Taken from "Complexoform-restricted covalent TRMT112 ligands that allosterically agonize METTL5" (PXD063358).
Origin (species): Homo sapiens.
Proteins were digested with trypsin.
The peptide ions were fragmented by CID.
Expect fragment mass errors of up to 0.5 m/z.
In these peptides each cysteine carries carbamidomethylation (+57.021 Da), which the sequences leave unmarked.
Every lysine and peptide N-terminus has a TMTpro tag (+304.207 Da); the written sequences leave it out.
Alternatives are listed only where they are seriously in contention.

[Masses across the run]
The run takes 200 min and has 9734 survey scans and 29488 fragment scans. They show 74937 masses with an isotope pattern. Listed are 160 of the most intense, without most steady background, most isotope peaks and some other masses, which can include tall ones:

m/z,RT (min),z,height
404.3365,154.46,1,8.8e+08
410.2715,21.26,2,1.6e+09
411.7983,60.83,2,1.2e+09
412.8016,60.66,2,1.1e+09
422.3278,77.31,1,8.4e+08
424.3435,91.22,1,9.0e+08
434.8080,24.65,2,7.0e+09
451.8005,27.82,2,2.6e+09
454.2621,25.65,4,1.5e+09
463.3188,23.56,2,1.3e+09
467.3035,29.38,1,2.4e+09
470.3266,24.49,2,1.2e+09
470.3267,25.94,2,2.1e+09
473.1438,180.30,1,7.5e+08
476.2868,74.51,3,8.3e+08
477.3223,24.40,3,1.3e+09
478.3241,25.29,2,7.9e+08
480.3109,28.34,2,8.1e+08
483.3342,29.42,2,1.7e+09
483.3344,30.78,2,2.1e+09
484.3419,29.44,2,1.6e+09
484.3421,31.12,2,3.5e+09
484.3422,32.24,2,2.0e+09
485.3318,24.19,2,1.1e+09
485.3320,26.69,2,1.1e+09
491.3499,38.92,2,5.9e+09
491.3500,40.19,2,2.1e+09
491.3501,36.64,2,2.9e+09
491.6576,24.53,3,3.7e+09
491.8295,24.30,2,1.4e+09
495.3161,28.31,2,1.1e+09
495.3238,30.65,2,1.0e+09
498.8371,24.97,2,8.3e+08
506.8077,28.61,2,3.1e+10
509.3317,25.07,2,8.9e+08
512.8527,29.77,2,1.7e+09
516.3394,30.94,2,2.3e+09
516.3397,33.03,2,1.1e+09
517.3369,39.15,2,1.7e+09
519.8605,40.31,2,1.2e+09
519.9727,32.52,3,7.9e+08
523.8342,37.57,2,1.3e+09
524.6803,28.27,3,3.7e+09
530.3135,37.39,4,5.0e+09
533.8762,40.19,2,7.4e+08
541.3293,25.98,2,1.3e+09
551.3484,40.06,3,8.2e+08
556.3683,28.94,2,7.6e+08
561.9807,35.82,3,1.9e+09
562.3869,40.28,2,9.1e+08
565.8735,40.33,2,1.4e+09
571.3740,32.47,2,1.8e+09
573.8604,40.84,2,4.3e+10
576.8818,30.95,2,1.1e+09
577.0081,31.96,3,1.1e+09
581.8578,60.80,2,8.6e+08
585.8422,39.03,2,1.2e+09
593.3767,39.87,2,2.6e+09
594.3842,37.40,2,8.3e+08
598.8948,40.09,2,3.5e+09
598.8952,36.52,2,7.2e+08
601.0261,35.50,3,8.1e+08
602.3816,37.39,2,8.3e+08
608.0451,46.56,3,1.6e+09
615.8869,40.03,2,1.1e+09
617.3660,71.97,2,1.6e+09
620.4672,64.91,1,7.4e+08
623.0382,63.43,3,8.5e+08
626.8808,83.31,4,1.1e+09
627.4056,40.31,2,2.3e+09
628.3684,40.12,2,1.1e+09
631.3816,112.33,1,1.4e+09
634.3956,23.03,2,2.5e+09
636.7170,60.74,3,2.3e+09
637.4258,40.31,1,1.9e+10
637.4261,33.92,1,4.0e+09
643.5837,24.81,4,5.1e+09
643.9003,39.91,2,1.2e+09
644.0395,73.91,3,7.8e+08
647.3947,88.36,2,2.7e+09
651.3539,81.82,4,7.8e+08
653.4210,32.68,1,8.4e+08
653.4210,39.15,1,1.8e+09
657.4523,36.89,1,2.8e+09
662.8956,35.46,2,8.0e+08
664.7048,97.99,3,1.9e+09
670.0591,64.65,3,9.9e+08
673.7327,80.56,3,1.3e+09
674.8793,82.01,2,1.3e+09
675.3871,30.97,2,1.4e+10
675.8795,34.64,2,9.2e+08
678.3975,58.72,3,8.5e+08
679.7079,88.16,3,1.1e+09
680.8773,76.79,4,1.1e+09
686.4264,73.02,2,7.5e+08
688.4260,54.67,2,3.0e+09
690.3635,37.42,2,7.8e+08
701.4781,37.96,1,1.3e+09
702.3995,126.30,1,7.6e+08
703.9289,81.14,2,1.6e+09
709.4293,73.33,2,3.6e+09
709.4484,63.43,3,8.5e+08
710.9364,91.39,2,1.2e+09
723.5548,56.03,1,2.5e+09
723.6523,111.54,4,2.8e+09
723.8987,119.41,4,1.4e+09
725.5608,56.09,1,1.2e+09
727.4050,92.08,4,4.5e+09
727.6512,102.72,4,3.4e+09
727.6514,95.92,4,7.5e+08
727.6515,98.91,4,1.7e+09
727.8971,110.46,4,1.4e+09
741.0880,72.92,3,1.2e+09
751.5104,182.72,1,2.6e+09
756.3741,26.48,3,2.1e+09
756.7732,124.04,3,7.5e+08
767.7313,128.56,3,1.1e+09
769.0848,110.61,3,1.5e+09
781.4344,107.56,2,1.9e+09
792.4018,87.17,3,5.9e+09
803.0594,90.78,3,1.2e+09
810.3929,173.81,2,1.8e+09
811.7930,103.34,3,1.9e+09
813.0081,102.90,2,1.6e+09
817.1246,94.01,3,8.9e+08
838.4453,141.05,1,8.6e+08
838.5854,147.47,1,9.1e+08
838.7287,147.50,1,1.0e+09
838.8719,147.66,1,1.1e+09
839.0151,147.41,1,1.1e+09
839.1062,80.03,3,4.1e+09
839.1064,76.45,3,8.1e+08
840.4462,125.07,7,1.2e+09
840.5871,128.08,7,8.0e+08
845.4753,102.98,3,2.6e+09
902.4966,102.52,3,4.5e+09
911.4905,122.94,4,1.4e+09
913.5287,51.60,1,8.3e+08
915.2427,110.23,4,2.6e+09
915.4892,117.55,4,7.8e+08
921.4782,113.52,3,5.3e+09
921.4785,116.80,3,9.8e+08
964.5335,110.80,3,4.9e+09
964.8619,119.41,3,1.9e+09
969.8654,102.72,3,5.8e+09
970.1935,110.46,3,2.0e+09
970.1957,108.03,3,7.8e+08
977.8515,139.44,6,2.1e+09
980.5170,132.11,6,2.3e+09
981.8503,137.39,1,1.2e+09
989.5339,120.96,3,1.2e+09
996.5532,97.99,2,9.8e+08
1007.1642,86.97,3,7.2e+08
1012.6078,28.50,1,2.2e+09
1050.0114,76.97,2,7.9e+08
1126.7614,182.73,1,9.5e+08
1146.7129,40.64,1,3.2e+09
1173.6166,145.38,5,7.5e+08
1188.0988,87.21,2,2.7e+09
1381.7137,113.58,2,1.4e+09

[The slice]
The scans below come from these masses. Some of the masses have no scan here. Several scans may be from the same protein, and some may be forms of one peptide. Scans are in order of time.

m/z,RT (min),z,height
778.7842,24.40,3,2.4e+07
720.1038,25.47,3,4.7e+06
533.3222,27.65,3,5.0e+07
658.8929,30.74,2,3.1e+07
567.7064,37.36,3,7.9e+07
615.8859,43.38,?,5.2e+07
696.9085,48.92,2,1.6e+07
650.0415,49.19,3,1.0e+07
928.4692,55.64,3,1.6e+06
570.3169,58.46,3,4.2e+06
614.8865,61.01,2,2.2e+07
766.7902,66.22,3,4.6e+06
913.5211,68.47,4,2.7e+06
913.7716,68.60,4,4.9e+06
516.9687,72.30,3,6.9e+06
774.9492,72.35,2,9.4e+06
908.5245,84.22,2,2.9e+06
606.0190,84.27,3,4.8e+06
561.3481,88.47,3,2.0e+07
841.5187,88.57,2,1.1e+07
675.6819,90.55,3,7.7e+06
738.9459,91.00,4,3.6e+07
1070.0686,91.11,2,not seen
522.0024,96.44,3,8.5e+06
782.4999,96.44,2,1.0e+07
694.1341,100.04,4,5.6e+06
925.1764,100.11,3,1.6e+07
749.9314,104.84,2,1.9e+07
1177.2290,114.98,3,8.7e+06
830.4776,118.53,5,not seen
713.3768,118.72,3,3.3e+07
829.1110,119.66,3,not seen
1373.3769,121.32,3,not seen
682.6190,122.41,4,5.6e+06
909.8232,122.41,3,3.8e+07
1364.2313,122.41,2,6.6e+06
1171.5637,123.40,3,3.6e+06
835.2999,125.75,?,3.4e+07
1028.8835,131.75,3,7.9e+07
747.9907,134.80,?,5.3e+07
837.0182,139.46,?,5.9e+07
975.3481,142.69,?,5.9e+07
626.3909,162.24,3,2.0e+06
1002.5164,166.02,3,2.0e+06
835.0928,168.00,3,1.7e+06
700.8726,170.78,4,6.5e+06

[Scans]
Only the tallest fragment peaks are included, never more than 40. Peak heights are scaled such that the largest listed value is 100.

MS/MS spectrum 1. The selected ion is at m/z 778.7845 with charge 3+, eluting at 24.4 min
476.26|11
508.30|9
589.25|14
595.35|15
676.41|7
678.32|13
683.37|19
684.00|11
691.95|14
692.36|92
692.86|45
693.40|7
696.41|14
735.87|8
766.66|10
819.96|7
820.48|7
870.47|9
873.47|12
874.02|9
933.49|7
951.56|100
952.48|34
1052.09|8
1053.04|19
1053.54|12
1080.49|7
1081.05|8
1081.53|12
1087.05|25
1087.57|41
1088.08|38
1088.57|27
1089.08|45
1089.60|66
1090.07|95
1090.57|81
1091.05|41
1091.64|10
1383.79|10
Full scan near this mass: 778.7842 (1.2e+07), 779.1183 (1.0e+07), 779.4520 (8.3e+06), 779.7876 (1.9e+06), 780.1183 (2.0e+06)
Best hit: GNISTSSKPASTSGK 99%
From: E3 ubiquitin-protein ligase MYCBP2 (MYCBP2, O75592)
Labelled peaks:
* 508.30 = y2 +GK
* 595.35 = y3 +S
* 696.41 = y4 +T
* 951.56 = y7 +PAS
* 735.87 = y9++ +SK
* 873.47 = y12++ +STS
* 589.25 = b3 +GNI
* 676.41 = b4 +S
* 819.96 = b11++
* 870.47 = b12++ +T
* 678.32 = y4-H2O
* 683.37 = b8-H2O++ or y8-H2O++
* 692.36 = b8++ or y8++
* 1383.79 = y8 or b8
* 952.48 = y7 isotope

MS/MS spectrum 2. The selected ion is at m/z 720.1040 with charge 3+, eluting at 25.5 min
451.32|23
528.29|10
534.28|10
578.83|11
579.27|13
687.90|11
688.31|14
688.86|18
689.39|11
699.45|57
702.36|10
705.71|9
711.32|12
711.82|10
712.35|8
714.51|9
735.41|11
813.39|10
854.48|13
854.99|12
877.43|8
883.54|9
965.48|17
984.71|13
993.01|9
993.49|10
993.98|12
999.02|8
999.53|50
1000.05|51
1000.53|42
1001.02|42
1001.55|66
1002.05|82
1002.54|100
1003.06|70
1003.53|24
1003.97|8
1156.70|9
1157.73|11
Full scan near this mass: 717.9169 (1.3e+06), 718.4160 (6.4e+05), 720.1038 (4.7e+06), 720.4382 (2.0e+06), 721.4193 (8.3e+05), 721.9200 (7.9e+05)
Best hit: TQGSGPAVTATKK 99%
From: DNA polymerase eta (POLH, Q9Y253)
Labelled peaks:
* 451.32 = y1 +K
* 883.54 = y2 +K
* 984.71 = y3 +T
* 1156.70 = y5 +TA
* 813.39 = y11++
* 877.43 = y12++ +Q
* 534.28 = b2 +TQ
* 735.41 = b5 +GSG
* 1002.54 = b8 +PAV
* 854.48 = b12++
* 578.83 = b10-H2O++ or y5++

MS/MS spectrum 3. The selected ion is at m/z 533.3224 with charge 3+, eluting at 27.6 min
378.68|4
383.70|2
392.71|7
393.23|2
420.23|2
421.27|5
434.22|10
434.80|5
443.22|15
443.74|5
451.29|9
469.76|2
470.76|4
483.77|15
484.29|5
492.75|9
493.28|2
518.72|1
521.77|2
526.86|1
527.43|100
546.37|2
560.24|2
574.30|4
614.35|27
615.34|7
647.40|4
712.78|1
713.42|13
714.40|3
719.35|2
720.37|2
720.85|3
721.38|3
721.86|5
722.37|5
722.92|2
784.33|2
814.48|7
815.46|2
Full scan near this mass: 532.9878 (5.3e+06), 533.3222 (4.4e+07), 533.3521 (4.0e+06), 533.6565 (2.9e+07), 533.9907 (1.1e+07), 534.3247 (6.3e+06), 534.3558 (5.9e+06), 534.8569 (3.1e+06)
Best hit: LQTHTVYK 99%
From: Multiple C2 and transmembrane domain-containing protein 2 (MCTP2, Q6DN12)
Labelled peaks:
* 451.29 = y1 +K
* 614.35 = y2 +Y
* 713.42 = y3 +V
* 814.48 = y4 +T
* 546.37 = b2 +LQ
* 647.40 = b3 +T
* 392.71 = b4++ +H
* 443.22 = b5++ +T
* 492.75 = b6++ +V
* 574.30 = b7++ +Y
* 483.77 = b6-H2O++
* 434.22 = b5-H2O++ or y1-NH3
* 615.34 = y2 isotope
* 714.40 = y3 isotope
* 815.46 = y4 isotope

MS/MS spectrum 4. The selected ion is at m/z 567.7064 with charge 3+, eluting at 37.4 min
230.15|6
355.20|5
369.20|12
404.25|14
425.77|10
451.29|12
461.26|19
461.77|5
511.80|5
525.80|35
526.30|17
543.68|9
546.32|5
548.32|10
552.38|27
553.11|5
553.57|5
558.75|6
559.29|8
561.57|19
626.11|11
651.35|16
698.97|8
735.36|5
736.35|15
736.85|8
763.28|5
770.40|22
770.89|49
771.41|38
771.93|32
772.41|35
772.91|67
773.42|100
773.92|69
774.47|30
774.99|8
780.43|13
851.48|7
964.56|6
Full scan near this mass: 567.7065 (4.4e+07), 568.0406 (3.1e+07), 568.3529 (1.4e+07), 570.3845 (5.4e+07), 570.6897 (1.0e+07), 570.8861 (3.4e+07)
Best hit: KLAEVTK 99%
From: Ribonucleoside-diphosphate reductase large subunit (RRM1, P23921)
Labelled peaks:
* 451.29 = y1 +K
* 552.38 = y2 +T
* 651.35 = y3 +V
* 780.43 = y4 +E
* 851.48 = y5 +A
* 964.56 = y6 +L
* 369.20 = b1++ +K
* 425.77 = b2++ +L
* 461.26 = b3++ +A
* 525.80 = b4++ +E
* 626.11 = b6++ +VT

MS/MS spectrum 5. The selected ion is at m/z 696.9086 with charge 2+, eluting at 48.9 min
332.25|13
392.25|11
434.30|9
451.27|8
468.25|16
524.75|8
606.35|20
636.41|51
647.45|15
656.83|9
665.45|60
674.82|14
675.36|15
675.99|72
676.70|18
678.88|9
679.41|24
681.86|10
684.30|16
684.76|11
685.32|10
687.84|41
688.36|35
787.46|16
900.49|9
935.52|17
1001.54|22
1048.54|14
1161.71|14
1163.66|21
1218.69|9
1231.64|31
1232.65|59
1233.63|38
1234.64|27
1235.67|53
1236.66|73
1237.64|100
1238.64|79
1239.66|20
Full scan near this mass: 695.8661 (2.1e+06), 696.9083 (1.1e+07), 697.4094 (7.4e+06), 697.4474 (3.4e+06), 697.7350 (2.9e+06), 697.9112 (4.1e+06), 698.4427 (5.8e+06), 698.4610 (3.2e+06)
Best hit: STLSNQLLGR 99%
From: GTPase Era, mitochondrial (ERAL1, O75616)
Labelled peaks:
* 787.46 = y7
* 900.49 = y8 +L
* 1001.54 = y9 +T
* 392.25 = b1 +S
* 606.35 = b3 +TL
* 935.52 = b6 +SNQ
* 1048.54 = b7 +L
* 1161.71 = b8 +L
* 1218.69 = b9 +G
* 675.36 = b4-H2O
* 665.45 = a4
* 687.84 = precursor-H2O++

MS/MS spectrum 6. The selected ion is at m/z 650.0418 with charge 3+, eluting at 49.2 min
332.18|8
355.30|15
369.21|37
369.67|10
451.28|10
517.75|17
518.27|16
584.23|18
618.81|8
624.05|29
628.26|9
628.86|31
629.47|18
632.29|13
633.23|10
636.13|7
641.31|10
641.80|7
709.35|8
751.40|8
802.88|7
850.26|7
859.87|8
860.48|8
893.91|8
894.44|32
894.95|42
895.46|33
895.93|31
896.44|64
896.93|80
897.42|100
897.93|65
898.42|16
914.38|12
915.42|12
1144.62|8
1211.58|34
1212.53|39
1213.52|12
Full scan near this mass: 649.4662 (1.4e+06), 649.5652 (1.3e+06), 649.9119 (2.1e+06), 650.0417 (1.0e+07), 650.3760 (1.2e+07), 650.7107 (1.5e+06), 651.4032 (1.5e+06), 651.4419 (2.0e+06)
Best hit: KPAEYGYVSLGR 98%
From: CCAAT/enhancer-binding protein beta (CEBPB, P17676)
Labelled peaks:
* 751.40 = y7
* 914.38 = y8 +Y
* 1211.58 = y11 +PAE
* 369.21 = b1++ +K
* 517.75 = b4++ +PAE
* 628.26 = b6++ +YG
* 802.88 = b9++ +YVS
* 618.81 = b6-H2O++
* 850.26 = b10-H2O++
* 709.35 = b7++ or a1

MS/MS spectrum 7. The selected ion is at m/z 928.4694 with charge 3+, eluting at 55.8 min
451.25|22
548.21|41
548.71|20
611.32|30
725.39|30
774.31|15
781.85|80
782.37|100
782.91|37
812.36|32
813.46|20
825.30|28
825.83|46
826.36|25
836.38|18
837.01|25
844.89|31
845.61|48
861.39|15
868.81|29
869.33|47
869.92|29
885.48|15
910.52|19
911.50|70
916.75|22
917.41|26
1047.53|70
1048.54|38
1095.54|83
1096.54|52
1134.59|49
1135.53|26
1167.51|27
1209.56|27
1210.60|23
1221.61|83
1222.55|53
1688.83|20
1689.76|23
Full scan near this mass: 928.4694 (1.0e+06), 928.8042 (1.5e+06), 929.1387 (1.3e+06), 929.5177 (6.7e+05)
Best hit: QLNNSSVSSPQQNPWSNCK 99%
From: DNA polymerase eta (POLH, Q9Y253)
Labelled peaks:
* 451.25 = y1 +K
* 611.32 = y2 +C
* 725.39 = y3 +N
* 812.36 = y4 +S
* 1095.54 = y6 +PW
* 548.21 = y6++
* 1209.56 = y7 +N
* 782.37 = y10++ +PQQ
* 825.83 = y11++ +S
* 869.33 = y12++ +S
* 774.31 = b4
* 861.39 = b5 +S
* 1047.53 = b7 +SV
* 1134.59 = b8 +S
* 1221.61 = b9 +S
* 1688.83 = b13
* 844.89 = b13++
* 836.38 = b13-H2O++ or b13-NH3++
* 813.46 = y4 isotope
* 1048.54 = b7 isotope
* 1096.54 = y6 isotope
* 1135.53 = b8 isotope
* 1210.60 = y7 isotope
* 1222.55 = b9 isotope
* 1689.76 = b13 isotope

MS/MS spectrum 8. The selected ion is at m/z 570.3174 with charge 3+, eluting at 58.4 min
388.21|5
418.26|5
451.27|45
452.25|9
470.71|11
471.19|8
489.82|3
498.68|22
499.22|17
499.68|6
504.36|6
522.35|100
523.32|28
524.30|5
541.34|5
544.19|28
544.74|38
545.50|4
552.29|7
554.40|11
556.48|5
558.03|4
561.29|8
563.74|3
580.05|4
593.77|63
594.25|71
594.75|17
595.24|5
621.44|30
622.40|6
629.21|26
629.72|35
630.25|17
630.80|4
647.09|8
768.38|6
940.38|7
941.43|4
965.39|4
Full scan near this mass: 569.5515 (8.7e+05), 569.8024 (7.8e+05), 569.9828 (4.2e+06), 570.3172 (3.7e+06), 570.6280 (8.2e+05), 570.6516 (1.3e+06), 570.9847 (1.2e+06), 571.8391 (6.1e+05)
Best hit: TYPNCFVAK as its M+1 isotope 99%
From: DEP domain-containing mTOR-interacting protein (DEPTOR, Q8TB45)
Labelled peaks:
* 451.27 = y1 +K
* 522.35 = y2 +A
* 621.44 = y3 +V
* 768.38 = y4 +F
* 940.38 = b5
* 470.71 = b5++
* 544.74 = b6++ +F
* 594.25 = b7++ +V
* 629.72 = b8++ +A
* 504.36 = y2-H2O
* 541.34 = a2
* 452.25 = y1 isotope
* 523.32 = y2 isotope
* 622.40 = y3 isotope
* 941.43 = b5 isotope

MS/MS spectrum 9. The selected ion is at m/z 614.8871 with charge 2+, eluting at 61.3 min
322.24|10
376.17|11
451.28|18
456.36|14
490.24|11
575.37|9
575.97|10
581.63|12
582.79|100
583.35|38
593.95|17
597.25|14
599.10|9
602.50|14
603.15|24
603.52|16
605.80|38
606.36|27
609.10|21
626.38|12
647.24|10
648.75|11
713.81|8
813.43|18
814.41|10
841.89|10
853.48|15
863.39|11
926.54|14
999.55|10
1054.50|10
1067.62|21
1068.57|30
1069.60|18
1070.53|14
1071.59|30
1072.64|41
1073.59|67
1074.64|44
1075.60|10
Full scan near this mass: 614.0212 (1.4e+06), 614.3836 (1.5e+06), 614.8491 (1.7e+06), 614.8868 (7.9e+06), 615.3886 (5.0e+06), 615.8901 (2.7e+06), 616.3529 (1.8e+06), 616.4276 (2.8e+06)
Best hit: ANLPLLQR 99%
From: Protein CBFA2T3 (CBFA2T3, O75081) (or a close relative)
Labelled peaks:
* 626.38 = y5
* 853.48 = y7 +NL
* 376.17 = b1 +A
* 490.24 = b2 +N
* 813.43 = b5 +LPL
* 926.54 = b6 +L
* 1054.50 = b7 +Q
* 575.37 = a3
* 605.80 = precursor-H2O++
* 814.41 = b5 isotope

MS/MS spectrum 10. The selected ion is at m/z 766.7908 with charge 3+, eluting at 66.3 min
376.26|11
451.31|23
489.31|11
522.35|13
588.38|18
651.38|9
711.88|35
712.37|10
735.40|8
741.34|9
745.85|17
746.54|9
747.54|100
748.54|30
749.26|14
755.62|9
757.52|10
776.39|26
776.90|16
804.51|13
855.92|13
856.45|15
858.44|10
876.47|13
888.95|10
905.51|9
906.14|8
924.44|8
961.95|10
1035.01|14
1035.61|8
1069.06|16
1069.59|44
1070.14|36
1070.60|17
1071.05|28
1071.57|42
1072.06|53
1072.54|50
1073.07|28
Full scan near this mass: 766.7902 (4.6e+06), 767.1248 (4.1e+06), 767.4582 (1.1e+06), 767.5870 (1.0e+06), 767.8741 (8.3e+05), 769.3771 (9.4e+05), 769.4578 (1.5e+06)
Best hit: ALVSEWKEPQAK 99%
From: DNA damage-binding protein 1 (DDB1, Q16531)
Labelled peaks:
* 451.31 = y1 +K
* 522.35 = y2 +A
* 747.54 = y4 +PQ
* 876.47 = y5 +E
* 856.45 = y9++
* 905.51 = y10++ +V
* 961.95 = y11++ +L
* 376.26 = b1 +A
* 489.31 = b2 +L
* 588.38 = b3 +V
* 804.51 = b5 +SE
* 711.88 = b7++ +WK
* 888.95 = b10++ +EPQ
* 924.44 = b11++ +A
* 776.39 = b8++ or a5
* 748.54 = y4 isotope

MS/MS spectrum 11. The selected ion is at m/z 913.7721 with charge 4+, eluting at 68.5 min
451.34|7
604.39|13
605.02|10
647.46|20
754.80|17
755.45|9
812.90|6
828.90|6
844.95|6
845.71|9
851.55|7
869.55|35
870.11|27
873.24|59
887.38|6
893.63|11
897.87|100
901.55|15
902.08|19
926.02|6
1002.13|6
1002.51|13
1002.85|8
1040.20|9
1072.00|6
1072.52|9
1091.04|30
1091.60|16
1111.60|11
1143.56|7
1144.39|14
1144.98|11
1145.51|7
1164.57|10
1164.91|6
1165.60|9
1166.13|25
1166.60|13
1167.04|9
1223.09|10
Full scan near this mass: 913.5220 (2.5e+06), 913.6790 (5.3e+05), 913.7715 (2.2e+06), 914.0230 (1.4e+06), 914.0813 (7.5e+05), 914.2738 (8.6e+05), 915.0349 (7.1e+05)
Best hit: IKPHLM(ox)SQELPEDWDKQPVK as its M+1 isotope 85%
From: Protein disulfide-isomerase (P4HB, P07237)
Labelled peaks:
* 451.34 = y1 +K
* 647.46 = y3 +PV
* 604.39 = y5++ +KQ
* 844.95 = b9++
* 901.55 = b10++ +L
* 1072.52 = b13++ +PED
* 1223.09 = b15++ +WD
* 1002.51 = b17+++ +KQ

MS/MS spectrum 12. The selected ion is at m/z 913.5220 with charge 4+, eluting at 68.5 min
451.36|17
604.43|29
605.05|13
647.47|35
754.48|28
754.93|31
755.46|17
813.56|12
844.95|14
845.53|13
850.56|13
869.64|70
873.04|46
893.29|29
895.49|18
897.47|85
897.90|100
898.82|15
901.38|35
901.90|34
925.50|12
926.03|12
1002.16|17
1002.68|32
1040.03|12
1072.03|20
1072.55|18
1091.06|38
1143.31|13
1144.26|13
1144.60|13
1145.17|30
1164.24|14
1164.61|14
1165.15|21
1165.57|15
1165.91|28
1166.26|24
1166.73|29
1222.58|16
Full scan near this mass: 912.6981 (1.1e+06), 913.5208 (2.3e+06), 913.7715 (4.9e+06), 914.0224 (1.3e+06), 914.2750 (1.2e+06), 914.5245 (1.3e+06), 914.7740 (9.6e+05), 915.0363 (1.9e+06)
Best hit: IKPHLM(ox)SQELPEDWDKQPVK 90%
From: Protein disulfide-isomerase (P4HB, P07237)
Labelled peaks:
* 451.36 = y1 +K
* 647.47 = y3 +PV
* 604.43 = y5++ +KQ
* 754.93 = y7++ +WD
* 925.50 = y10++ +PED
* 850.56 = b2 +IK
* 844.95 = b9++
* 901.38 = b10++ +L
* 1072.03 = b13++ +PED
* 1165.15 = b14++ +W
* 1222.58 = b15++ +D

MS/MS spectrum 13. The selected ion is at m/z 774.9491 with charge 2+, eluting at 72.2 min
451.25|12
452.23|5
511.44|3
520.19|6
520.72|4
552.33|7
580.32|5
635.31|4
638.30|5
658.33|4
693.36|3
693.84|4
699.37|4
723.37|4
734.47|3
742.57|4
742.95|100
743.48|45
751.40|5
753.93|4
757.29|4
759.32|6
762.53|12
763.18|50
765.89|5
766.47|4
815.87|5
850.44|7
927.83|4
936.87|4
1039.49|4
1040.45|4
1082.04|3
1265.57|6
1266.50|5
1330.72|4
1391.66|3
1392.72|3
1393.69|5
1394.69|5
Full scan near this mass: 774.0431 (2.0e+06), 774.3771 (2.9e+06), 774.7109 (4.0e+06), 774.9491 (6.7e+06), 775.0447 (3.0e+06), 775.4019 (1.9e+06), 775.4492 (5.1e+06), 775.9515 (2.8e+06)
Best hit: FGELVM(ox)TK 90%
From: Trifunctional enzyme subunit alpha, mitochondrial (HADHA, P40939)
Labelled peaks:
* 451.25 = y1 +K
* 552.33 = y2 +T
* 699.37 = y3 +M(ox)
* 1040.45 = y6 +ELV
* 520.72 = y6++
* 452.23 = b1 +F
* 638.30 = b3 +GE
* 751.40 = b4 +L
* 850.44 = b5 +V
* 723.37 = a4
* 765.89 = precursor-H2O++

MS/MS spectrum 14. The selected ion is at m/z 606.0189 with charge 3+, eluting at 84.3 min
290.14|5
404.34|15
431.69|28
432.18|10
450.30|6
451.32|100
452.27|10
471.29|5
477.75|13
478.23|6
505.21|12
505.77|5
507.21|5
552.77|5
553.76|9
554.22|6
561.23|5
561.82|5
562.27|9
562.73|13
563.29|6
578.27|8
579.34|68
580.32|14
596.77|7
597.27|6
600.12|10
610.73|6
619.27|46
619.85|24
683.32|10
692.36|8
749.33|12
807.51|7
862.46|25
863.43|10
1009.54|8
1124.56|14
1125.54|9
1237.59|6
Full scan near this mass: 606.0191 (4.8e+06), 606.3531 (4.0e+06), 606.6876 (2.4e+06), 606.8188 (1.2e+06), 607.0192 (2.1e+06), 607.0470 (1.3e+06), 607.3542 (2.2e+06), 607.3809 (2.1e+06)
Best hit: VSSNGIFDLQK 99%
From: Multiple C2 and transmembrane domain-containing protein 2 (MCTP2, Q6DN12)
Labelled peaks:
* 451.32 = y1 +K
* 579.34 = y2 +Q
* 290.14 = y2++
* 807.51 = y4 +DL
* 477.75 = y5++ +F
* 578.27 = b3 +VSS
* 749.33 = b5 +NG
* 862.46 = b6 +I
* 431.69 = b6++
* 1009.54 = b7 +F
* 505.21 = b7++
* 1237.59 = b9 +DL
* 619.27 = b9++
* 683.32 = b10++ +Q
* 562.27 = y2-NH3
* 404.34 = b1 or y4++
* 553.76 = b8-H2O++ or y7-H2O++
* 562.73 = b8++ or y7++
* 1124.56 = b8 or y7
* 600.12 = precursor-H2O+++
* 452.27 = y1 isotope
* 580.32 = y2 isotope
* 863.43 = b6 isotope

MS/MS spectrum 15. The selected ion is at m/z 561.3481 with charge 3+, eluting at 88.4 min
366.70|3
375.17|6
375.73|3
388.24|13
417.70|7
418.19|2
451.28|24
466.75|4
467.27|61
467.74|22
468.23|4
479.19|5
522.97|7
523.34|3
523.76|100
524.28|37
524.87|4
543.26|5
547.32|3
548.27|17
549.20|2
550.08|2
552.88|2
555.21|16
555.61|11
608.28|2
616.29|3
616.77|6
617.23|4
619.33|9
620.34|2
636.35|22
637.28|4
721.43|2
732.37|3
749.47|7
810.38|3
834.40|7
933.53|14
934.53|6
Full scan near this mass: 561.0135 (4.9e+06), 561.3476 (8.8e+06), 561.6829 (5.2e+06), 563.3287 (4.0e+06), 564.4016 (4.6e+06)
Best hit: STLDIVLANK 99%
From: Ribonucleoside-diphosphate reductase large subunit (RRM1, P23921)
Labelled peaks:
* 451.28 = y1 +K
* 636.35 = y3 +AN
* 749.47 = y4 +L
* 375.17 = y4++
* 721.43 = b4
* 834.40 = b5 +I
* 417.70 = b5++
* 933.53 = b6 +V
* 467.27 = b6++
* 523.76 = b7++ +L
* 616.29 = b9++ +AN
* 547.32 = y2-H2O
* 548.27 = y2-NH3
* 619.33 = y3-NH3
* 555.21 = precursor-H2O+++
* 549.20 = y2-NH3 isotope
* 620.34 = y3-NH3 isotope
* 637.28 = y3 isotope
* 934.53 = b6 isotope

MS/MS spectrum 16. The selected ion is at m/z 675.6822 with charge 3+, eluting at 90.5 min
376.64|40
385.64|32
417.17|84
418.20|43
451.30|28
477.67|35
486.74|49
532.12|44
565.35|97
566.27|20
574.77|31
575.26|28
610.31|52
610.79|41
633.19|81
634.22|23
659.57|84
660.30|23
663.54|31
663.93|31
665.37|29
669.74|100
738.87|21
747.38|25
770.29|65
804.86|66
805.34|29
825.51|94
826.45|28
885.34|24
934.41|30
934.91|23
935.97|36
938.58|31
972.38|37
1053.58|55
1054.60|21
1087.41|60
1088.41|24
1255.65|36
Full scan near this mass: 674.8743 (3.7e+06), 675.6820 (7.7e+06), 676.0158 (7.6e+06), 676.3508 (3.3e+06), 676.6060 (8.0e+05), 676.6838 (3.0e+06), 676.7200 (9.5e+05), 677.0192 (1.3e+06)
Best hit: LFIFIDSDHTDNQR 99%
From: Protein disulfide-isomerase (P4HB, P07237)
Labelled peaks:
* 417.17 = y3 +NQR
* 532.12 = y4 +D
* 633.19 = y5 +T
* 770.29 = y6 +H
* 385.64 = y6++
* 885.34 = y7 +D
* 972.38 = y8 +S
* 486.74 = y8++
* 1087.41 = y9 +D
* 565.35 = b2 +LF
* 825.51 = b4 +IF
* 938.58 = b5 +I
* 1053.58 = b6 +D
* 1255.65 = b8 +SD
* 747.38 = b10++ +HT
* 805.34 = b11++ +D
* 665.37 = y11-H2O++
* 660.30 = b3-H2O
* 738.87 = b10-H2O++ or b10-NH3++
* 669.74 = precursor-H2O+++
* 566.27 = b2 isotope
* 634.22 = y5 isotope
* 826.45 = b4 isotope
* 1054.60 = b6 isotope
* 1088.41 = y9 isotope

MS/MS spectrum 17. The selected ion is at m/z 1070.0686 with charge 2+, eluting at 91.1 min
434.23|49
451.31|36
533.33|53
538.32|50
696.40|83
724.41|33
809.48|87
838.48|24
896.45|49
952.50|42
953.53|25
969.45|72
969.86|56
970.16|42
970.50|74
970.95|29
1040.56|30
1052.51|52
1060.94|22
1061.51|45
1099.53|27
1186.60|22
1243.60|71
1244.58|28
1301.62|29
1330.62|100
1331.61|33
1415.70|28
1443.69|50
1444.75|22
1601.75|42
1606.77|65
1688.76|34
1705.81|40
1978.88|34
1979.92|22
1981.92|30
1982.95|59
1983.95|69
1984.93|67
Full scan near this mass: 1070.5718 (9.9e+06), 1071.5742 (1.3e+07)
Best hit: EVYLSGSFNNWSK 99%
From: 5'-AMP-activated protein kinase subunit beta-1 (PRKAB1, Q9Y478)
Labelled peaks:
* 451.31 = y1 +K
* 538.32 = y2 +S
* 724.41 = y3 +W
* 838.48 = y4 +N
* 952.50 = y5 +N
* 1099.53 = y6 +F
* 1186.60 = y7 +S
* 1243.60 = y8 +G
* 1330.62 = y9 +S
* 1443.69 = y10 +L
* 1606.77 = y11 +Y
* 1705.81 = y12 +V
* 434.23 = b1 +E
* 533.33 = b2 +V
* 696.40 = b3 +Y
* 809.48 = b4 +L
* 896.45 = b5 +S
* 953.53 = b6 +G
* 1040.56 = b7 +S
* 1301.62 = b9 +FN
* 1415.70 = b10 +N
* 1601.75 = b11 +W
* 1688.76 = b12 +S
* 1061.51 = precursor-H2O++
* 1244.58 = y8 isotope
* 1331.61 = y9 isotope
* 1444.75 = y10 isotope

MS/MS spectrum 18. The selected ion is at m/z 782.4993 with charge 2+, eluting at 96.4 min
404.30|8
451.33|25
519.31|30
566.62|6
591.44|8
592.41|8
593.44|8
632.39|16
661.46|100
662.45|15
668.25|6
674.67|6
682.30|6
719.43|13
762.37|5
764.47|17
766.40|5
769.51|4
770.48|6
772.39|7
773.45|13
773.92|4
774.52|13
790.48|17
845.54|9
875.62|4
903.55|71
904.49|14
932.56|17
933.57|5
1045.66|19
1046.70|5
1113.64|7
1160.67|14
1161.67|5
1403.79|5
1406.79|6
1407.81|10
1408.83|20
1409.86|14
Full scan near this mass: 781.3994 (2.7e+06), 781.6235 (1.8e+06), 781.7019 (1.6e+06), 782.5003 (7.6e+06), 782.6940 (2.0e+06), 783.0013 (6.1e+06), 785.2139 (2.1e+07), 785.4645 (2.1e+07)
Best hit: VDISALPLK 99%
From: Multiple C2 and transmembrane domain-containing protein 2 (MCTP2, Q6DN12)
Labelled peaks:
* 451.33 = y1 +K
* 661.46 = y3 +PL
* 774.52 = y4 +L
* 845.54 = y5 +A
* 932.56 = y6 +S
* 1045.66 = y7 +I
* 1160.67 = y8 +D
* 404.30 = b1 +V
* 519.31 = b2 +D
* 632.39 = b3 +I
* 719.43 = b4 +S
* 790.48 = b5 +A
* 903.55 = b6 +L
* 1113.64 = b8 +PL
* 772.39 = b5-H2O
* 762.37 = a5
* 875.62 = a6
* 773.45 = precursor-H2O++
* 662.45 = y3 isotope
* 904.49 = b6 isotope
* 933.57 = y6 isotope
* 1046.70 = y7 isotope
* 1161.67 = y8 isotope

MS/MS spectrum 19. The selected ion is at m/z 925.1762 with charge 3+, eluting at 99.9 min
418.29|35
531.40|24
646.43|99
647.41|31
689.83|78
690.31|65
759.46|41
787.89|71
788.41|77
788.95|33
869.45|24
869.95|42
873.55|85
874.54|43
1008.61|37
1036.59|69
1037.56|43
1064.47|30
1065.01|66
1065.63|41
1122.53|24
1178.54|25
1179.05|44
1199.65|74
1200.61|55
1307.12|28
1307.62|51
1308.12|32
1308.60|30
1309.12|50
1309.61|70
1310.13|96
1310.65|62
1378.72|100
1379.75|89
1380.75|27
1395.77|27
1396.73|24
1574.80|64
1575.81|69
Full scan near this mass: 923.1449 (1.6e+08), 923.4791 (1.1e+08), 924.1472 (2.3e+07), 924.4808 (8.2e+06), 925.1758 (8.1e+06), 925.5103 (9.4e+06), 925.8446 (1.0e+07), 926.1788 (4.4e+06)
Best hit: IIDINYYPVPEACLSNKR 90%
From: Ribonucleoside-diphosphate reductase large subunit (RRM1, P23921)
Labelled peaks:
* 1378.72 = y9
* 689.83 = y9++
* 1574.80 = y11 +PV
* 788.41 = y11++
* 869.95 = y12++ +Y
* 1065.01 = y15++ +INY
* 1122.53 = y16++ +D
* 1179.05 = y17++ +I
* 418.29 = b1 +I
* 531.40 = b2 +I
* 646.43 = b3 +D
* 759.46 = b4 +I
* 873.55 = b5 +N
* 1036.59 = b6 +Y
* 1199.65 = b7 +Y
* 1395.77 = b9 +PV
* 647.41 = b3 isotope
* 874.54 = b5 isotope
* 1037.56 = b6 isotope
* 1200.61 = b7 isotope
* 1379.75 = y9 isotope
* 1396.73 = b9 isotope
* 1575.81 = y11 isotope

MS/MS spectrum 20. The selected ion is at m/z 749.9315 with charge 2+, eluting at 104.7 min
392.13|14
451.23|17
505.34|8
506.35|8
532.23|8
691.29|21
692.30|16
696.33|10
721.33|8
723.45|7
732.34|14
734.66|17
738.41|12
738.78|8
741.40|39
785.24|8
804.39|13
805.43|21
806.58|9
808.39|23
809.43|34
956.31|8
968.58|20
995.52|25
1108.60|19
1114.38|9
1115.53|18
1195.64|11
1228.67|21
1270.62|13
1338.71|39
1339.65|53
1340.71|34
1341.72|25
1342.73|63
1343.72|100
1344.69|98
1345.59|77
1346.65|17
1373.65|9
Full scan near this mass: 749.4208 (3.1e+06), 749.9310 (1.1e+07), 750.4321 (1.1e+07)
Best hit: SLGELYFLPR 90%
From: Methionine--tRNA ligase, mitochondrial (MARS2, Q96GW9)
Labelled peaks:
* 532.23 = y4
* 808.39 = y6 +LY
* 392.13 = b1 +S
* 505.34 = b2 +L
* 691.29 = b4 +GE
* 804.39 = b5 +L
* 1114.38 = b7 +YF

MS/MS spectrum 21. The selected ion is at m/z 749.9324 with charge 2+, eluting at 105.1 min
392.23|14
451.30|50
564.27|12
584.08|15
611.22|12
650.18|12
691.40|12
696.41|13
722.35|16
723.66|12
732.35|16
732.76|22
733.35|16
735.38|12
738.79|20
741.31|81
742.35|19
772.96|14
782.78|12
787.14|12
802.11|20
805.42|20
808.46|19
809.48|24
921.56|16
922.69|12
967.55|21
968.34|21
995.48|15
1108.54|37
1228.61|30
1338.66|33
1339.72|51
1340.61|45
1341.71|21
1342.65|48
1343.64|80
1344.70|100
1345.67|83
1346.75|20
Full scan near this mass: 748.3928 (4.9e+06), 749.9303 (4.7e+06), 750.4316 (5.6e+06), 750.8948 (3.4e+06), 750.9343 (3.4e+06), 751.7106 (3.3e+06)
The same precursor as scan 20 and at about the same time. Shared peaks include scan 20's b1, b4 and y6.
Best hit: SLGELYFLPR 90%
From: Methionine--tRNA ligase, mitochondrial (MARS2, Q96GW9)
Labelled peaks:
* 808.46 = y6
* 392.23 = b1 +S
* 691.40 = b4 +LGE
* 967.55 = b6 +LY
* 741.31 = precursor-H2O++

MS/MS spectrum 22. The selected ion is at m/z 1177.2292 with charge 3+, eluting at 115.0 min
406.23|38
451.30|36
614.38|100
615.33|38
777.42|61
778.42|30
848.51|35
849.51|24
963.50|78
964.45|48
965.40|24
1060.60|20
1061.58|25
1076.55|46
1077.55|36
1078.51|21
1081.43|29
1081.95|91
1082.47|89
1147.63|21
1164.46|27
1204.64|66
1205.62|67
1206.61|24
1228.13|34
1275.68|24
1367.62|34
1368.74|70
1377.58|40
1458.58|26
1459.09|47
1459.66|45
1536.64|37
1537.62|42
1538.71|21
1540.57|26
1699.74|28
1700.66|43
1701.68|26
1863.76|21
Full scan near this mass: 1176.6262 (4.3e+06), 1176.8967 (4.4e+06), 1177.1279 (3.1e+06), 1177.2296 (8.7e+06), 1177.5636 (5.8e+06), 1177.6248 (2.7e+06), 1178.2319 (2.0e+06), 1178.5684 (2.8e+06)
Best hit: TPYTM(ox)SYGDSLYYNNAYGALDAYYK as its M+1 isotope 85%; TPYTM(ox)SYGDSLYYN(deam)NAYGALDAYYK 10%; TPYTM(ox)SYGDSLYYNN(deam)AYGALDAYYK 5%
From: RNA-binding protein 4 (RBM4, Q9BWF3)
Labelled peaks (first sequence):
* 451.30 = y1 +K
* 614.38 = y2 +Y
* 777.42 = y3 +Y
* 848.51 = y4 +A
* 963.50 = y5 +D
* 1076.55 = y6 +L
* 1147.63 = y7 +A
* 1204.64 = y8 +G
* 1367.62 = y9 +Y
* 406.23 = b1 +T
* 1164.46 = b7
* 1536.64 = b11
* 1699.74 = b12 +Y
* 1081.95 = b16++
* 1458.58 = b23++
* 615.33 = y2 isotope
* 778.42 = y3 isotope
* 849.51 = y4 isotope
* 964.45 = y5 isotope
* 1077.55 = y6 isotope
* 1537.62 = b11 isotope

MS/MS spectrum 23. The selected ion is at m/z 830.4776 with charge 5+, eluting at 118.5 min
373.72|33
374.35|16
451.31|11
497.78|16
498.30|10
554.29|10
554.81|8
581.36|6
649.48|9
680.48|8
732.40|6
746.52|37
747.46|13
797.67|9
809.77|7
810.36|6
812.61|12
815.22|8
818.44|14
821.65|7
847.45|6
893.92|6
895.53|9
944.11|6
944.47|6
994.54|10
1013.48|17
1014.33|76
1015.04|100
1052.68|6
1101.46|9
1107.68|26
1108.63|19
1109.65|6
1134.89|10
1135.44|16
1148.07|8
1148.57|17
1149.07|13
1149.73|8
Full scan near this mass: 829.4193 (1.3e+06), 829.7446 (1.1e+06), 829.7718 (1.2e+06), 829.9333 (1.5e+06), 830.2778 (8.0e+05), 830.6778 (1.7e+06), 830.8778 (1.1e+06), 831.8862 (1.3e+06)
Best hit: YIVSQVLPNPPQAVNNYKEEPVIVTPPTK as its M+1 isotope 90%
From: Spindle and kinetochore-associated protein 3 (SKA3, Q8IX90)
Labelled peaks:
* 451.31 = y1 +K
* 649.48 = y3 +PT
* 746.52 = y4 +P
* 373.72 = y4++
* 847.45 = y5 +T
* 944.11 = y20+++
* 1014.33 = y22+++ +PN
* 581.36 = b2 +YI
* 680.48 = b3 +V
* 895.53 = b5 +SQ
* 994.54 = b6 +V
* 497.78 = b6++
* 1107.68 = b7 +L
* 1101.46 = b17++
* 747.46 = y4 isotope
* 1108.63 = b7 isotope

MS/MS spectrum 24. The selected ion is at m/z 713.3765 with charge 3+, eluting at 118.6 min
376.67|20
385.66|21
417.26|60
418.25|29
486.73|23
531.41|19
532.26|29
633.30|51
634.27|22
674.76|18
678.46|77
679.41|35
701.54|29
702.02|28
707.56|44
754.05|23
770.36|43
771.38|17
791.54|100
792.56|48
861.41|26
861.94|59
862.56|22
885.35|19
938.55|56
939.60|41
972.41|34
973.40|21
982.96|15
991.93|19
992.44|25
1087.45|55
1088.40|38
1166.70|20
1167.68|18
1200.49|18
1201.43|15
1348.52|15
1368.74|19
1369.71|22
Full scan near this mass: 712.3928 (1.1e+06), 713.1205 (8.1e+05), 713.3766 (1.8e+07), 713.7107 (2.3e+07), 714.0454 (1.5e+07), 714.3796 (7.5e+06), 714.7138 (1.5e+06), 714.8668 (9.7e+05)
Relative to scan 16, this peptide measures about 113.08 Da heavier. Recurring here: scan 16's y4, y5, y6, y6++, y7, y8, y8++ and y9. Moved by the same mass, divided by the ion's charge: that scan's b2 to 678.46 (b3 here), b4 to 938.55 (b5 here), b6 to 1166.70 (b7 here), b8 to 1368.74 (b9 here), b11++ to 861.94 (b12++ here).
Best hit: ILFIFIDSDHTDNQR 99%
From: Protein disulfide-isomerase (P4HB, P07237)
Labelled peaks:
* 417.26 = y3 +NQR
* 532.26 = y4 +D
* 633.30 = y5 +T
* 770.36 = y6 +H
* 385.66 = y6++
* 885.35 = y7 +D
* 972.41 = y8 +S
* 486.73 = y8++
* 1087.45 = y9 +D
* 1200.49 = y10 +I
* 674.76 = y11++ +F
* 531.41 = b2 +IL
* 678.46 = b3 +F
* 791.54 = b4 +I
* 938.55 = b5 +F
* 1166.70 = b7 +ID
* 1368.74 = b9 +SD
* 861.94 = b12++ +HTD
* 982.96 = b14++ +NQ
* 707.56 = precursor-H2O+++
* 634.27 = y5 isotope
* 679.41 = b3 isotope
* 771.38 = y6 isotope
* 792.56 = b4 isotope
* 939.60 = b5 isotope
* 973.40 = y8 isotope
* 1088.40 = y9 isotope
* 1167.68 = b7 isotope
* 1201.43 = y10 isotope

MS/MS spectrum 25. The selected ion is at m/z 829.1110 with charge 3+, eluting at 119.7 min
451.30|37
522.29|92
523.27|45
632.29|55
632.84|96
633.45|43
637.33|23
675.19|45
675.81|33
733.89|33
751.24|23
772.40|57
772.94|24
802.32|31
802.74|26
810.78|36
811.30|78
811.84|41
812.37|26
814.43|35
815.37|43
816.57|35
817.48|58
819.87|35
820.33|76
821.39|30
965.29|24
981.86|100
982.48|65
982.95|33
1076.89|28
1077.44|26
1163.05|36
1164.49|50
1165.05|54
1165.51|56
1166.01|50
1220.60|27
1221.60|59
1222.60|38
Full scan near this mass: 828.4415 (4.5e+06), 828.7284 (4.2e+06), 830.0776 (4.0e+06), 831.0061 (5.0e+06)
Best hit: LRNPYSIDNNELLDFLSR as its M+2 isotope 40%
From: Multiple C2 and transmembrane domain-containing protein 2 (MCTP2, Q6DN12), if the peptide is right
Labelled peaks:
* 522.29 = y4
* 637.33 = y5 +D
* 1220.60 = y10
* 811.30 = b11++
* 981.86 = b14++ +LLD
* 802.74 = b11-NH3++

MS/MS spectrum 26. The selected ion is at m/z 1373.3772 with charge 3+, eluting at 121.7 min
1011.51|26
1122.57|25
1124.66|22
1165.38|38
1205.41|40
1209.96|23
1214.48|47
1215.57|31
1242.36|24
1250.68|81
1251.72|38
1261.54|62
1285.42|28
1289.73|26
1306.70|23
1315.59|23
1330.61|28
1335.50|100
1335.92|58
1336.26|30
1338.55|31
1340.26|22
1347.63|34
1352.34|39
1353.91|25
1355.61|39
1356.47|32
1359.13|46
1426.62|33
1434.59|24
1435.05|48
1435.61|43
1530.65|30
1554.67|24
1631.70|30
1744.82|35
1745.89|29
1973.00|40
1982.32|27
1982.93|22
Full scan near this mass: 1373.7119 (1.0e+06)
Best hit: QYLLTQAQPGPWEYHSAVLTSQTPEEICANIIR 90%
From: GTPase Era, mitochondrial (ERAL1, O75616)
Labelled peaks:
* 1214.48 = y10
* 1315.59 = y11 +T
* 1530.65 = y13 +SQ
* 1631.70 = y14 +T
* 1744.82 = y15 +L
* 1435.05 = y25++
* 1122.57 = b7
* 1250.68 = b8 +Q
* 1347.63 = b9 +P
* 1338.55 = b21++
* 1330.61 = b9-NH3
* 1215.57 = y10 isotope
* 1251.72 = b8 isotope
* 1745.89 = y15 isotope

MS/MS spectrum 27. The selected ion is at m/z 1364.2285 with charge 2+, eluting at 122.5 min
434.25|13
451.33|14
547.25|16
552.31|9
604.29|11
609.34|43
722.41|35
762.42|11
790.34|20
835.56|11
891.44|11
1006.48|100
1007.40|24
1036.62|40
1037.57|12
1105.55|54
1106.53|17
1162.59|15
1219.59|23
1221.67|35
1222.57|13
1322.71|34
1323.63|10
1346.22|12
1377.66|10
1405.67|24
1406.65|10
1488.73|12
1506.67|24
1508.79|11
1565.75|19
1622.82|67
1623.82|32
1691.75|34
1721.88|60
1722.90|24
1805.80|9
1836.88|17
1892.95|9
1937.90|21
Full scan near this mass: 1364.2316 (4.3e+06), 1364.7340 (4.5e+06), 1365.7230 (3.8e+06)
Best hit: EIGWTDVGGWTGQGGSILGTK 99%
From: ATP-dependent 6-phosphofructokinase, platelet type (PFKP, Q01813)
Labelled peaks:
* 451.33 = y1 +K
* 552.31 = y2 +T
* 609.34 = y3 +G
* 722.41 = y4 +L
* 835.56 = y5 +I
* 1036.62 = y8 +GGS
* 1221.67 = y10 +GQ
* 1322.71 = y11 +T
* 1508.79 = y12 +W
* 1565.75 = y13 +G
* 1622.82 = y14 +G
* 1721.88 = y15 +V
* 1836.88 = y16 +D
* 1937.90 = y17 +T
* 434.25 = b1 +E
* 547.25 = b2 +I
* 604.29 = b3 +G
* 790.34 = b4 +W
* 891.44 = b5 +T
* 1006.48 = b6 +D
* 1105.55 = b7 +V
* 1162.59 = b8 +G
* 1219.59 = b9 +G
* 1405.67 = b10 +W
* 1506.67 = b11 +T
* 1691.75 = b13 +GQ
* 1805.80 = b15 +GG
* 1892.95 = b16 +S
* 1488.73 = b11-H2O
* 762.42 = a4
* 1377.66 = a10
* 1007.40 = b6 isotope
* 1037.57 = y8 isotope
* 1106.53 = b7 isotope
* 1222.57 = y10 isotope
* 1323.63 = y11 isotope
* 1406.65 = b10 isotope
* 1623.82 = y14 isotope
* 1722.90 = y15 isotope

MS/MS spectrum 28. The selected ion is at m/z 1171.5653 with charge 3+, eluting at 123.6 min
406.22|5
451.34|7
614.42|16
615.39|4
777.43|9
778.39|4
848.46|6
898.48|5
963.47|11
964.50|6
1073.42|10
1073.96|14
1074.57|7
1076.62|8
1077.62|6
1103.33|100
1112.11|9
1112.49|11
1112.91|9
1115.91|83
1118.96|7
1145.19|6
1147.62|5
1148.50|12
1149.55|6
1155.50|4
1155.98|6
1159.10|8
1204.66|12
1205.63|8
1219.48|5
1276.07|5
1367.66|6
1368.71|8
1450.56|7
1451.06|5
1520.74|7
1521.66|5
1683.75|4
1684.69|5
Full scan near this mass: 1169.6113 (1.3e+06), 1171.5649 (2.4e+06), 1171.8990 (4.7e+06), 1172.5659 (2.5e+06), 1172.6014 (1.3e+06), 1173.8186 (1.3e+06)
Best hit: TPYTMSYGDSLYYNNAYGALDAYYK 99%
From: RNA-binding protein 4 (RBM4, Q9BWF3)
Labelled peaks:
* 451.34 = y1 +K
* 614.42 = y2 +Y
* 777.43 = y3 +Y
* 848.46 = y4 +A
* 963.47 = y5 +D
* 1076.62 = y6 +L
* 1147.62 = y7 +A
* 1204.66 = y8 +G
* 1367.66 = y9 +Y
* 406.22 = b1 +T
* 898.48 = b5
* 1148.50 = b7 +SY
* 1205.63 = b8 +G
* 1520.74 = b11 +DSL
* 1683.75 = b12 +Y
* 1073.96 = b16++
* 1155.50 = b17++ +Y
* 1276.07 = b20++ +GAL
* 1368.71 = b22++ +DA
* 615.39 = y2 isotope
* 778.39 = y3 isotope
* 964.50 = y5 isotope
* 1077.62 = y6 isotope
* 1149.55 = b7 isotope
* 1521.66 = b11 isotope
* 1684.69 = b12 isotope

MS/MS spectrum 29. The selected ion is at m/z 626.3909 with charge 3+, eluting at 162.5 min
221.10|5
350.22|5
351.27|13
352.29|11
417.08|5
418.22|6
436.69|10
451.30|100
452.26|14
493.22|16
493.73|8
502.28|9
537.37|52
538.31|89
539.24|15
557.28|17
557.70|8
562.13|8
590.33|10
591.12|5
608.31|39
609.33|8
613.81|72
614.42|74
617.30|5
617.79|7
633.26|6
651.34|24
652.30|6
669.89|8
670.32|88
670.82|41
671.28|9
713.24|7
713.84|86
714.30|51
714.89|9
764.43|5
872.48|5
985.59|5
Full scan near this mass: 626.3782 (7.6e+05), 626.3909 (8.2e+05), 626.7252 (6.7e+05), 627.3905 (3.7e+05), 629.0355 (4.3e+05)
Best hit: IPEDILQLLSK 99%
From: Spindle and kinetochore-associated protein 3 (SKA3, Q8IX90)
Labelled peaks:
* 451.30 = y1 +K
* 538.31 = y2 +S
* 651.34 = y3 +L
* 764.43 = y4 +L
* 617.79 = y8++
* 418.22 = b1 +I
* 872.48 = b5
* 436.69 = b5++
* 985.59 = b6 +L
* 493.22 = b6++
* 557.28 = b7++ +Q
* 613.81 = b8++ +L
* 670.32 = b9++ +L
* 713.84 = b10++ +S
* 633.26 = y3-H2O
* 452.26 = y1 isotope
* 539.24 = y2 isotope
* 652.30 = y3 isotope

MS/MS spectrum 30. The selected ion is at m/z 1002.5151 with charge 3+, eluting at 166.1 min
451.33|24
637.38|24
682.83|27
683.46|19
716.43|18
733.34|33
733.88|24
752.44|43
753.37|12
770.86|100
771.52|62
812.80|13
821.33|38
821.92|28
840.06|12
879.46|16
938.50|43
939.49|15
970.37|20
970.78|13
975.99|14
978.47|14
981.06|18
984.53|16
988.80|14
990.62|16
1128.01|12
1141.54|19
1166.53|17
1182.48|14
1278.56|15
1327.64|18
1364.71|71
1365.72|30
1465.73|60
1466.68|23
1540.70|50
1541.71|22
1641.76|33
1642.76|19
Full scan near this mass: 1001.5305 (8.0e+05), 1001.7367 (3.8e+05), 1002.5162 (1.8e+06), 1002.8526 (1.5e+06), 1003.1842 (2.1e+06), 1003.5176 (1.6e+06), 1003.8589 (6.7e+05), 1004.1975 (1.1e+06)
Best hit: GILQYDM(ox)WNVTPTDLWDWK 99%
From: Ribonucleoside-diphosphate reductase large subunit (RRM1, P23921)
Labelled peaks:
* 451.33 = y1 +K
* 637.38 = y2 +W
* 752.44 = y3 +D
* 938.50 = y4 +W
* 1166.53 = y6 +DL
* 1364.71 = y8 +PT
* 682.83 = y8++
* 1465.73 = y9 +T
* 733.34 = y9++
* 840.06 = y11++ +NV
* 716.43 = b4
* 879.46 = b5 +Y
* 1141.54 = b7 +DM(ox)
* 1327.64 = b8 +W
* 1540.70 = b10 +NV
* 770.86 = b10++
* 1641.76 = b11 +T
* 821.33 = b11++
* 978.47 = b14++ +PTD
* 1128.01 = b16++ +LW
* 1278.56 = b18++ +DW
* 753.37 = y3 isotope
* 939.49 = y4 isotope
* 1365.72 = y8 isotope
* 1466.68 = y9 isotope
* 1541.71 = b10 isotope
* 1642.76 = b11 isotope

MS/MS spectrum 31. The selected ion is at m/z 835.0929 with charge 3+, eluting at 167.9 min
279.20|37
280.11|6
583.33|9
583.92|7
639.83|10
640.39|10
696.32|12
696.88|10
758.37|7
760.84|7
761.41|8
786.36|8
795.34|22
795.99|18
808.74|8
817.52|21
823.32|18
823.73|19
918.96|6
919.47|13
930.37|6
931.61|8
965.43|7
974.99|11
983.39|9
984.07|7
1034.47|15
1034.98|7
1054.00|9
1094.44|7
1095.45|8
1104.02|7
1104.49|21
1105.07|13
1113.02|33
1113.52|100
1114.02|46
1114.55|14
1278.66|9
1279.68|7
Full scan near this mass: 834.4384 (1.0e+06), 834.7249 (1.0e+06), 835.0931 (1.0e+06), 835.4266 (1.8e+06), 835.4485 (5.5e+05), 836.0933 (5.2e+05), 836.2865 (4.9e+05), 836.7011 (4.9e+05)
Best hit: AQQLWYAIIESQTETGTPY 90%
From: Ribonucleoside-diphosphate reductase large subunit (RRM1, P23921)
Labelled peaks:
* 279.20 = y2 +PY
* 983.39 = y9
* 931.61 = b5
* 583.33 = b7++ +YA
* 1278.66 = b8 +I
* 639.83 = b8++
* 696.32 = b9++ +I
* 761.41 = b10++ +E
* 919.47 = b13++ +SQT
* 1034.47 = b15++ +ET
* 1113.52 = b17++ +GT
* 965.43 = y9-H2O
* 1095.45 = y10-NH3
* 795.34 = b11-H2O++
* 1104.02 = b17-H2O++
* 974.99 = b14-H2O++ or b14-NH3++
* 1054.00 = b16-H2O++ or b16-NH3++
* 1279.68 = b8 isotope

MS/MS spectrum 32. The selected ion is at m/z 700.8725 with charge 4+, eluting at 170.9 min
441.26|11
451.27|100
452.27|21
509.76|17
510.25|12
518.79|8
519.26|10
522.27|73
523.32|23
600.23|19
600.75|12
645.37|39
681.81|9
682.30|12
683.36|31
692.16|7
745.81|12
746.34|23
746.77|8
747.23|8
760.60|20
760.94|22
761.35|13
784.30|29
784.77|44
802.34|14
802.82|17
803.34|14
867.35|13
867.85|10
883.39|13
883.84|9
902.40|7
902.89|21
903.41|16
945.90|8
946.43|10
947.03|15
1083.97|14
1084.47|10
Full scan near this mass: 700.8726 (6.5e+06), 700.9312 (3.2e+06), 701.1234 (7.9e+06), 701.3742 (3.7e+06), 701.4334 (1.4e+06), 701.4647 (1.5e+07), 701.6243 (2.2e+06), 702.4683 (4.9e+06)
Best hit: QIFETIYYGALEASCDLAK 60%
From: Ribonucleoside-diphosphate reductase large subunit (RRM1, P23921), if the peptide is right
Labelled peaks:
* 451.27 = y1 +K
* 522.27 = y2 +A
* 883.39 = y13++
* 746.34 = b10++
* 802.82 = b11++ +L
* 867.35 = b12++ +E
* 902.89 = b13++ +A
* 946.43 = b14++ +S
* 1083.97 = b16++ +CD
* 452.27 = y1 isotope
* 523.32 = y2 isotope

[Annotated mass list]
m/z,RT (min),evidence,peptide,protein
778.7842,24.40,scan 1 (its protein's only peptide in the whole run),GNISTSSKPASTSGK,MYCBP2 (rests on one peptide)
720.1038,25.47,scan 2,TQGSGPAVTATKK,POLH
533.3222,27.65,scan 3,LQTHTVYK,MCTP2
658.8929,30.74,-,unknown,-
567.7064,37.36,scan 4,KLAEVTK,RRM1
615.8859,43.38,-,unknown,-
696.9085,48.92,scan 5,STLSNQLLGR,ERAL1
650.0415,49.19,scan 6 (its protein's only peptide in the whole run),KPAEYGYVSLGR,CEBPB (rests on one peptide)
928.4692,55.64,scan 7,QLNNSSVSSPQQNPWSNCK,POLH
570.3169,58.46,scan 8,TYPNCFVAK as its M+1 isotope,DEPTOR
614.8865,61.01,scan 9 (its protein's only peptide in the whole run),ANLPLLQR,CBFA2T3 (or a close relative) (rests on one peptide)
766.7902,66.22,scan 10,ALVSEWKEPQAK,DDB1
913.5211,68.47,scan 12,IKPHLM(ox)SQELPEDWDKQPVK,P4HB
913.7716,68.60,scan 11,IKPHLM(ox)SQELPEDWDKQPVK as its M+1 isotope,P4HB
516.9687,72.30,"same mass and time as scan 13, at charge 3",FGELVM(ox)TK,HADHA
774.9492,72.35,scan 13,FGELVM(ox)TK,HADHA
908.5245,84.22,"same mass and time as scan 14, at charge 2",VSSNGIFDLQK,MCTP2
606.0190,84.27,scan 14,VSSNGIFDLQK,MCTP2
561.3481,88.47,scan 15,STLDIVLANK,RRM1
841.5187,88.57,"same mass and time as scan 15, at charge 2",STLDIVLANK,RRM1
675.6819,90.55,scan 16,LFIFIDSDHTDNQR,P4HB
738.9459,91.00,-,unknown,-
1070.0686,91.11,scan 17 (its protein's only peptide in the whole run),EVYLSGSFNNWSK,PRKAB1 (rests on one peptide)
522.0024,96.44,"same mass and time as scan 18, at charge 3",VDISALPLK,MCTP2
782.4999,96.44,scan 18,VDISALPLK,MCTP2
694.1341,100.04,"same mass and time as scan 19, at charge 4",IIDINYYPVPEACLSNKR,RRM1
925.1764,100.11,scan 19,IIDINYYPVPEACLSNKR,RRM1
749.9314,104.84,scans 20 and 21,SLGELYFLPR,MARS2
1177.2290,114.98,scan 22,TPYTM(ox)SYGDSLYYNNAYGALDAYYK as its M+1 isotope,RBM4
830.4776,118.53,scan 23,YIVSQVLPNPPQAVNNYKEEPVIVTPPTK as its M+1 isotope,SKA3
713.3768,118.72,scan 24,ILFIFIDSDHTDNQR,P4HB
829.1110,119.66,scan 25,LRNPYSIDNNELLDFLSR as its M+2 isotope (only a guess),"MCTP2, if the peptide is right"
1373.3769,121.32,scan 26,QYLLTQAQPGPWEYHSAVLTSQTPEEICANIIR,ERAL1
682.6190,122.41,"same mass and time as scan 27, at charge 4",EIGWTDVGGWTGQGGSILGTK,PFKP
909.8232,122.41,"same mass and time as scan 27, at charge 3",EIGWTDVGGWTGQGGSILGTK,PFKP
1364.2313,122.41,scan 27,EIGWTDVGGWTGQGGSILGTK,PFKP
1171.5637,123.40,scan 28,TPYTMSYGDSLYYNNAYGALDAYYK,RBM4
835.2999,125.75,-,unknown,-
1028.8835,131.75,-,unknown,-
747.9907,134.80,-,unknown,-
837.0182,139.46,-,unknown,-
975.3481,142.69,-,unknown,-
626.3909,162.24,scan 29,IPEDILQLLSK,SKA3
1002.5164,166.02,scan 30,GILQYDM(ox)WNVTPTDLWDWK,RRM1
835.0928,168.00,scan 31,AQQLWYAIIESQTETGTPY,RRM1
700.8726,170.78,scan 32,QIFETIYYGALEASCDLAK (uncertain),"RRM1, if the peptide is right"

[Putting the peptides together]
- Scans 2 and 7: 2 peptides of DNA polymerase eta (POLH, Q9Y253). These scans cover residues 463-475 and 543-561 of its 713 residues.
- Scans 3, 14 and 18: 3 peptides of Multiple C2 and transmembrane domain-containing protein 2 (MCTP2, Q6DN12). These scans cover residues 133-143, 437-445 and 543-550 of its 878 residues. Scan 25 may belong here too.
- Scans 4, 15, 19, 30 and 31: 5 peptides of Ribonucleoside-diphosphate reductase large subunit (RRM1, P23921). These scans cover residues 119-128, 386-404, 465-471, 480-497 and 564-582 of its 792 residues. Scan 32 may belong here too.
- Scans 5 and 26: 2 peptides of GTPase Era, mitochondrial (ERAL1, O75616). These scans cover residues 127-136 and 321-353 of its 437 residues.
- Scans 11, 12, 16 and 24: 3 peptides of Protein disulfide-isomerase (P4HB, P07237). These scans cover residues 286-300 and 351-370 of its 508 residues.
- Scans 23 and 29: 2 peptides of Spindle and kinetochore-associated protein 3 (SKA3, Q8IX90). These scans cover residues 166-194 and 367-377 of its 412 residues.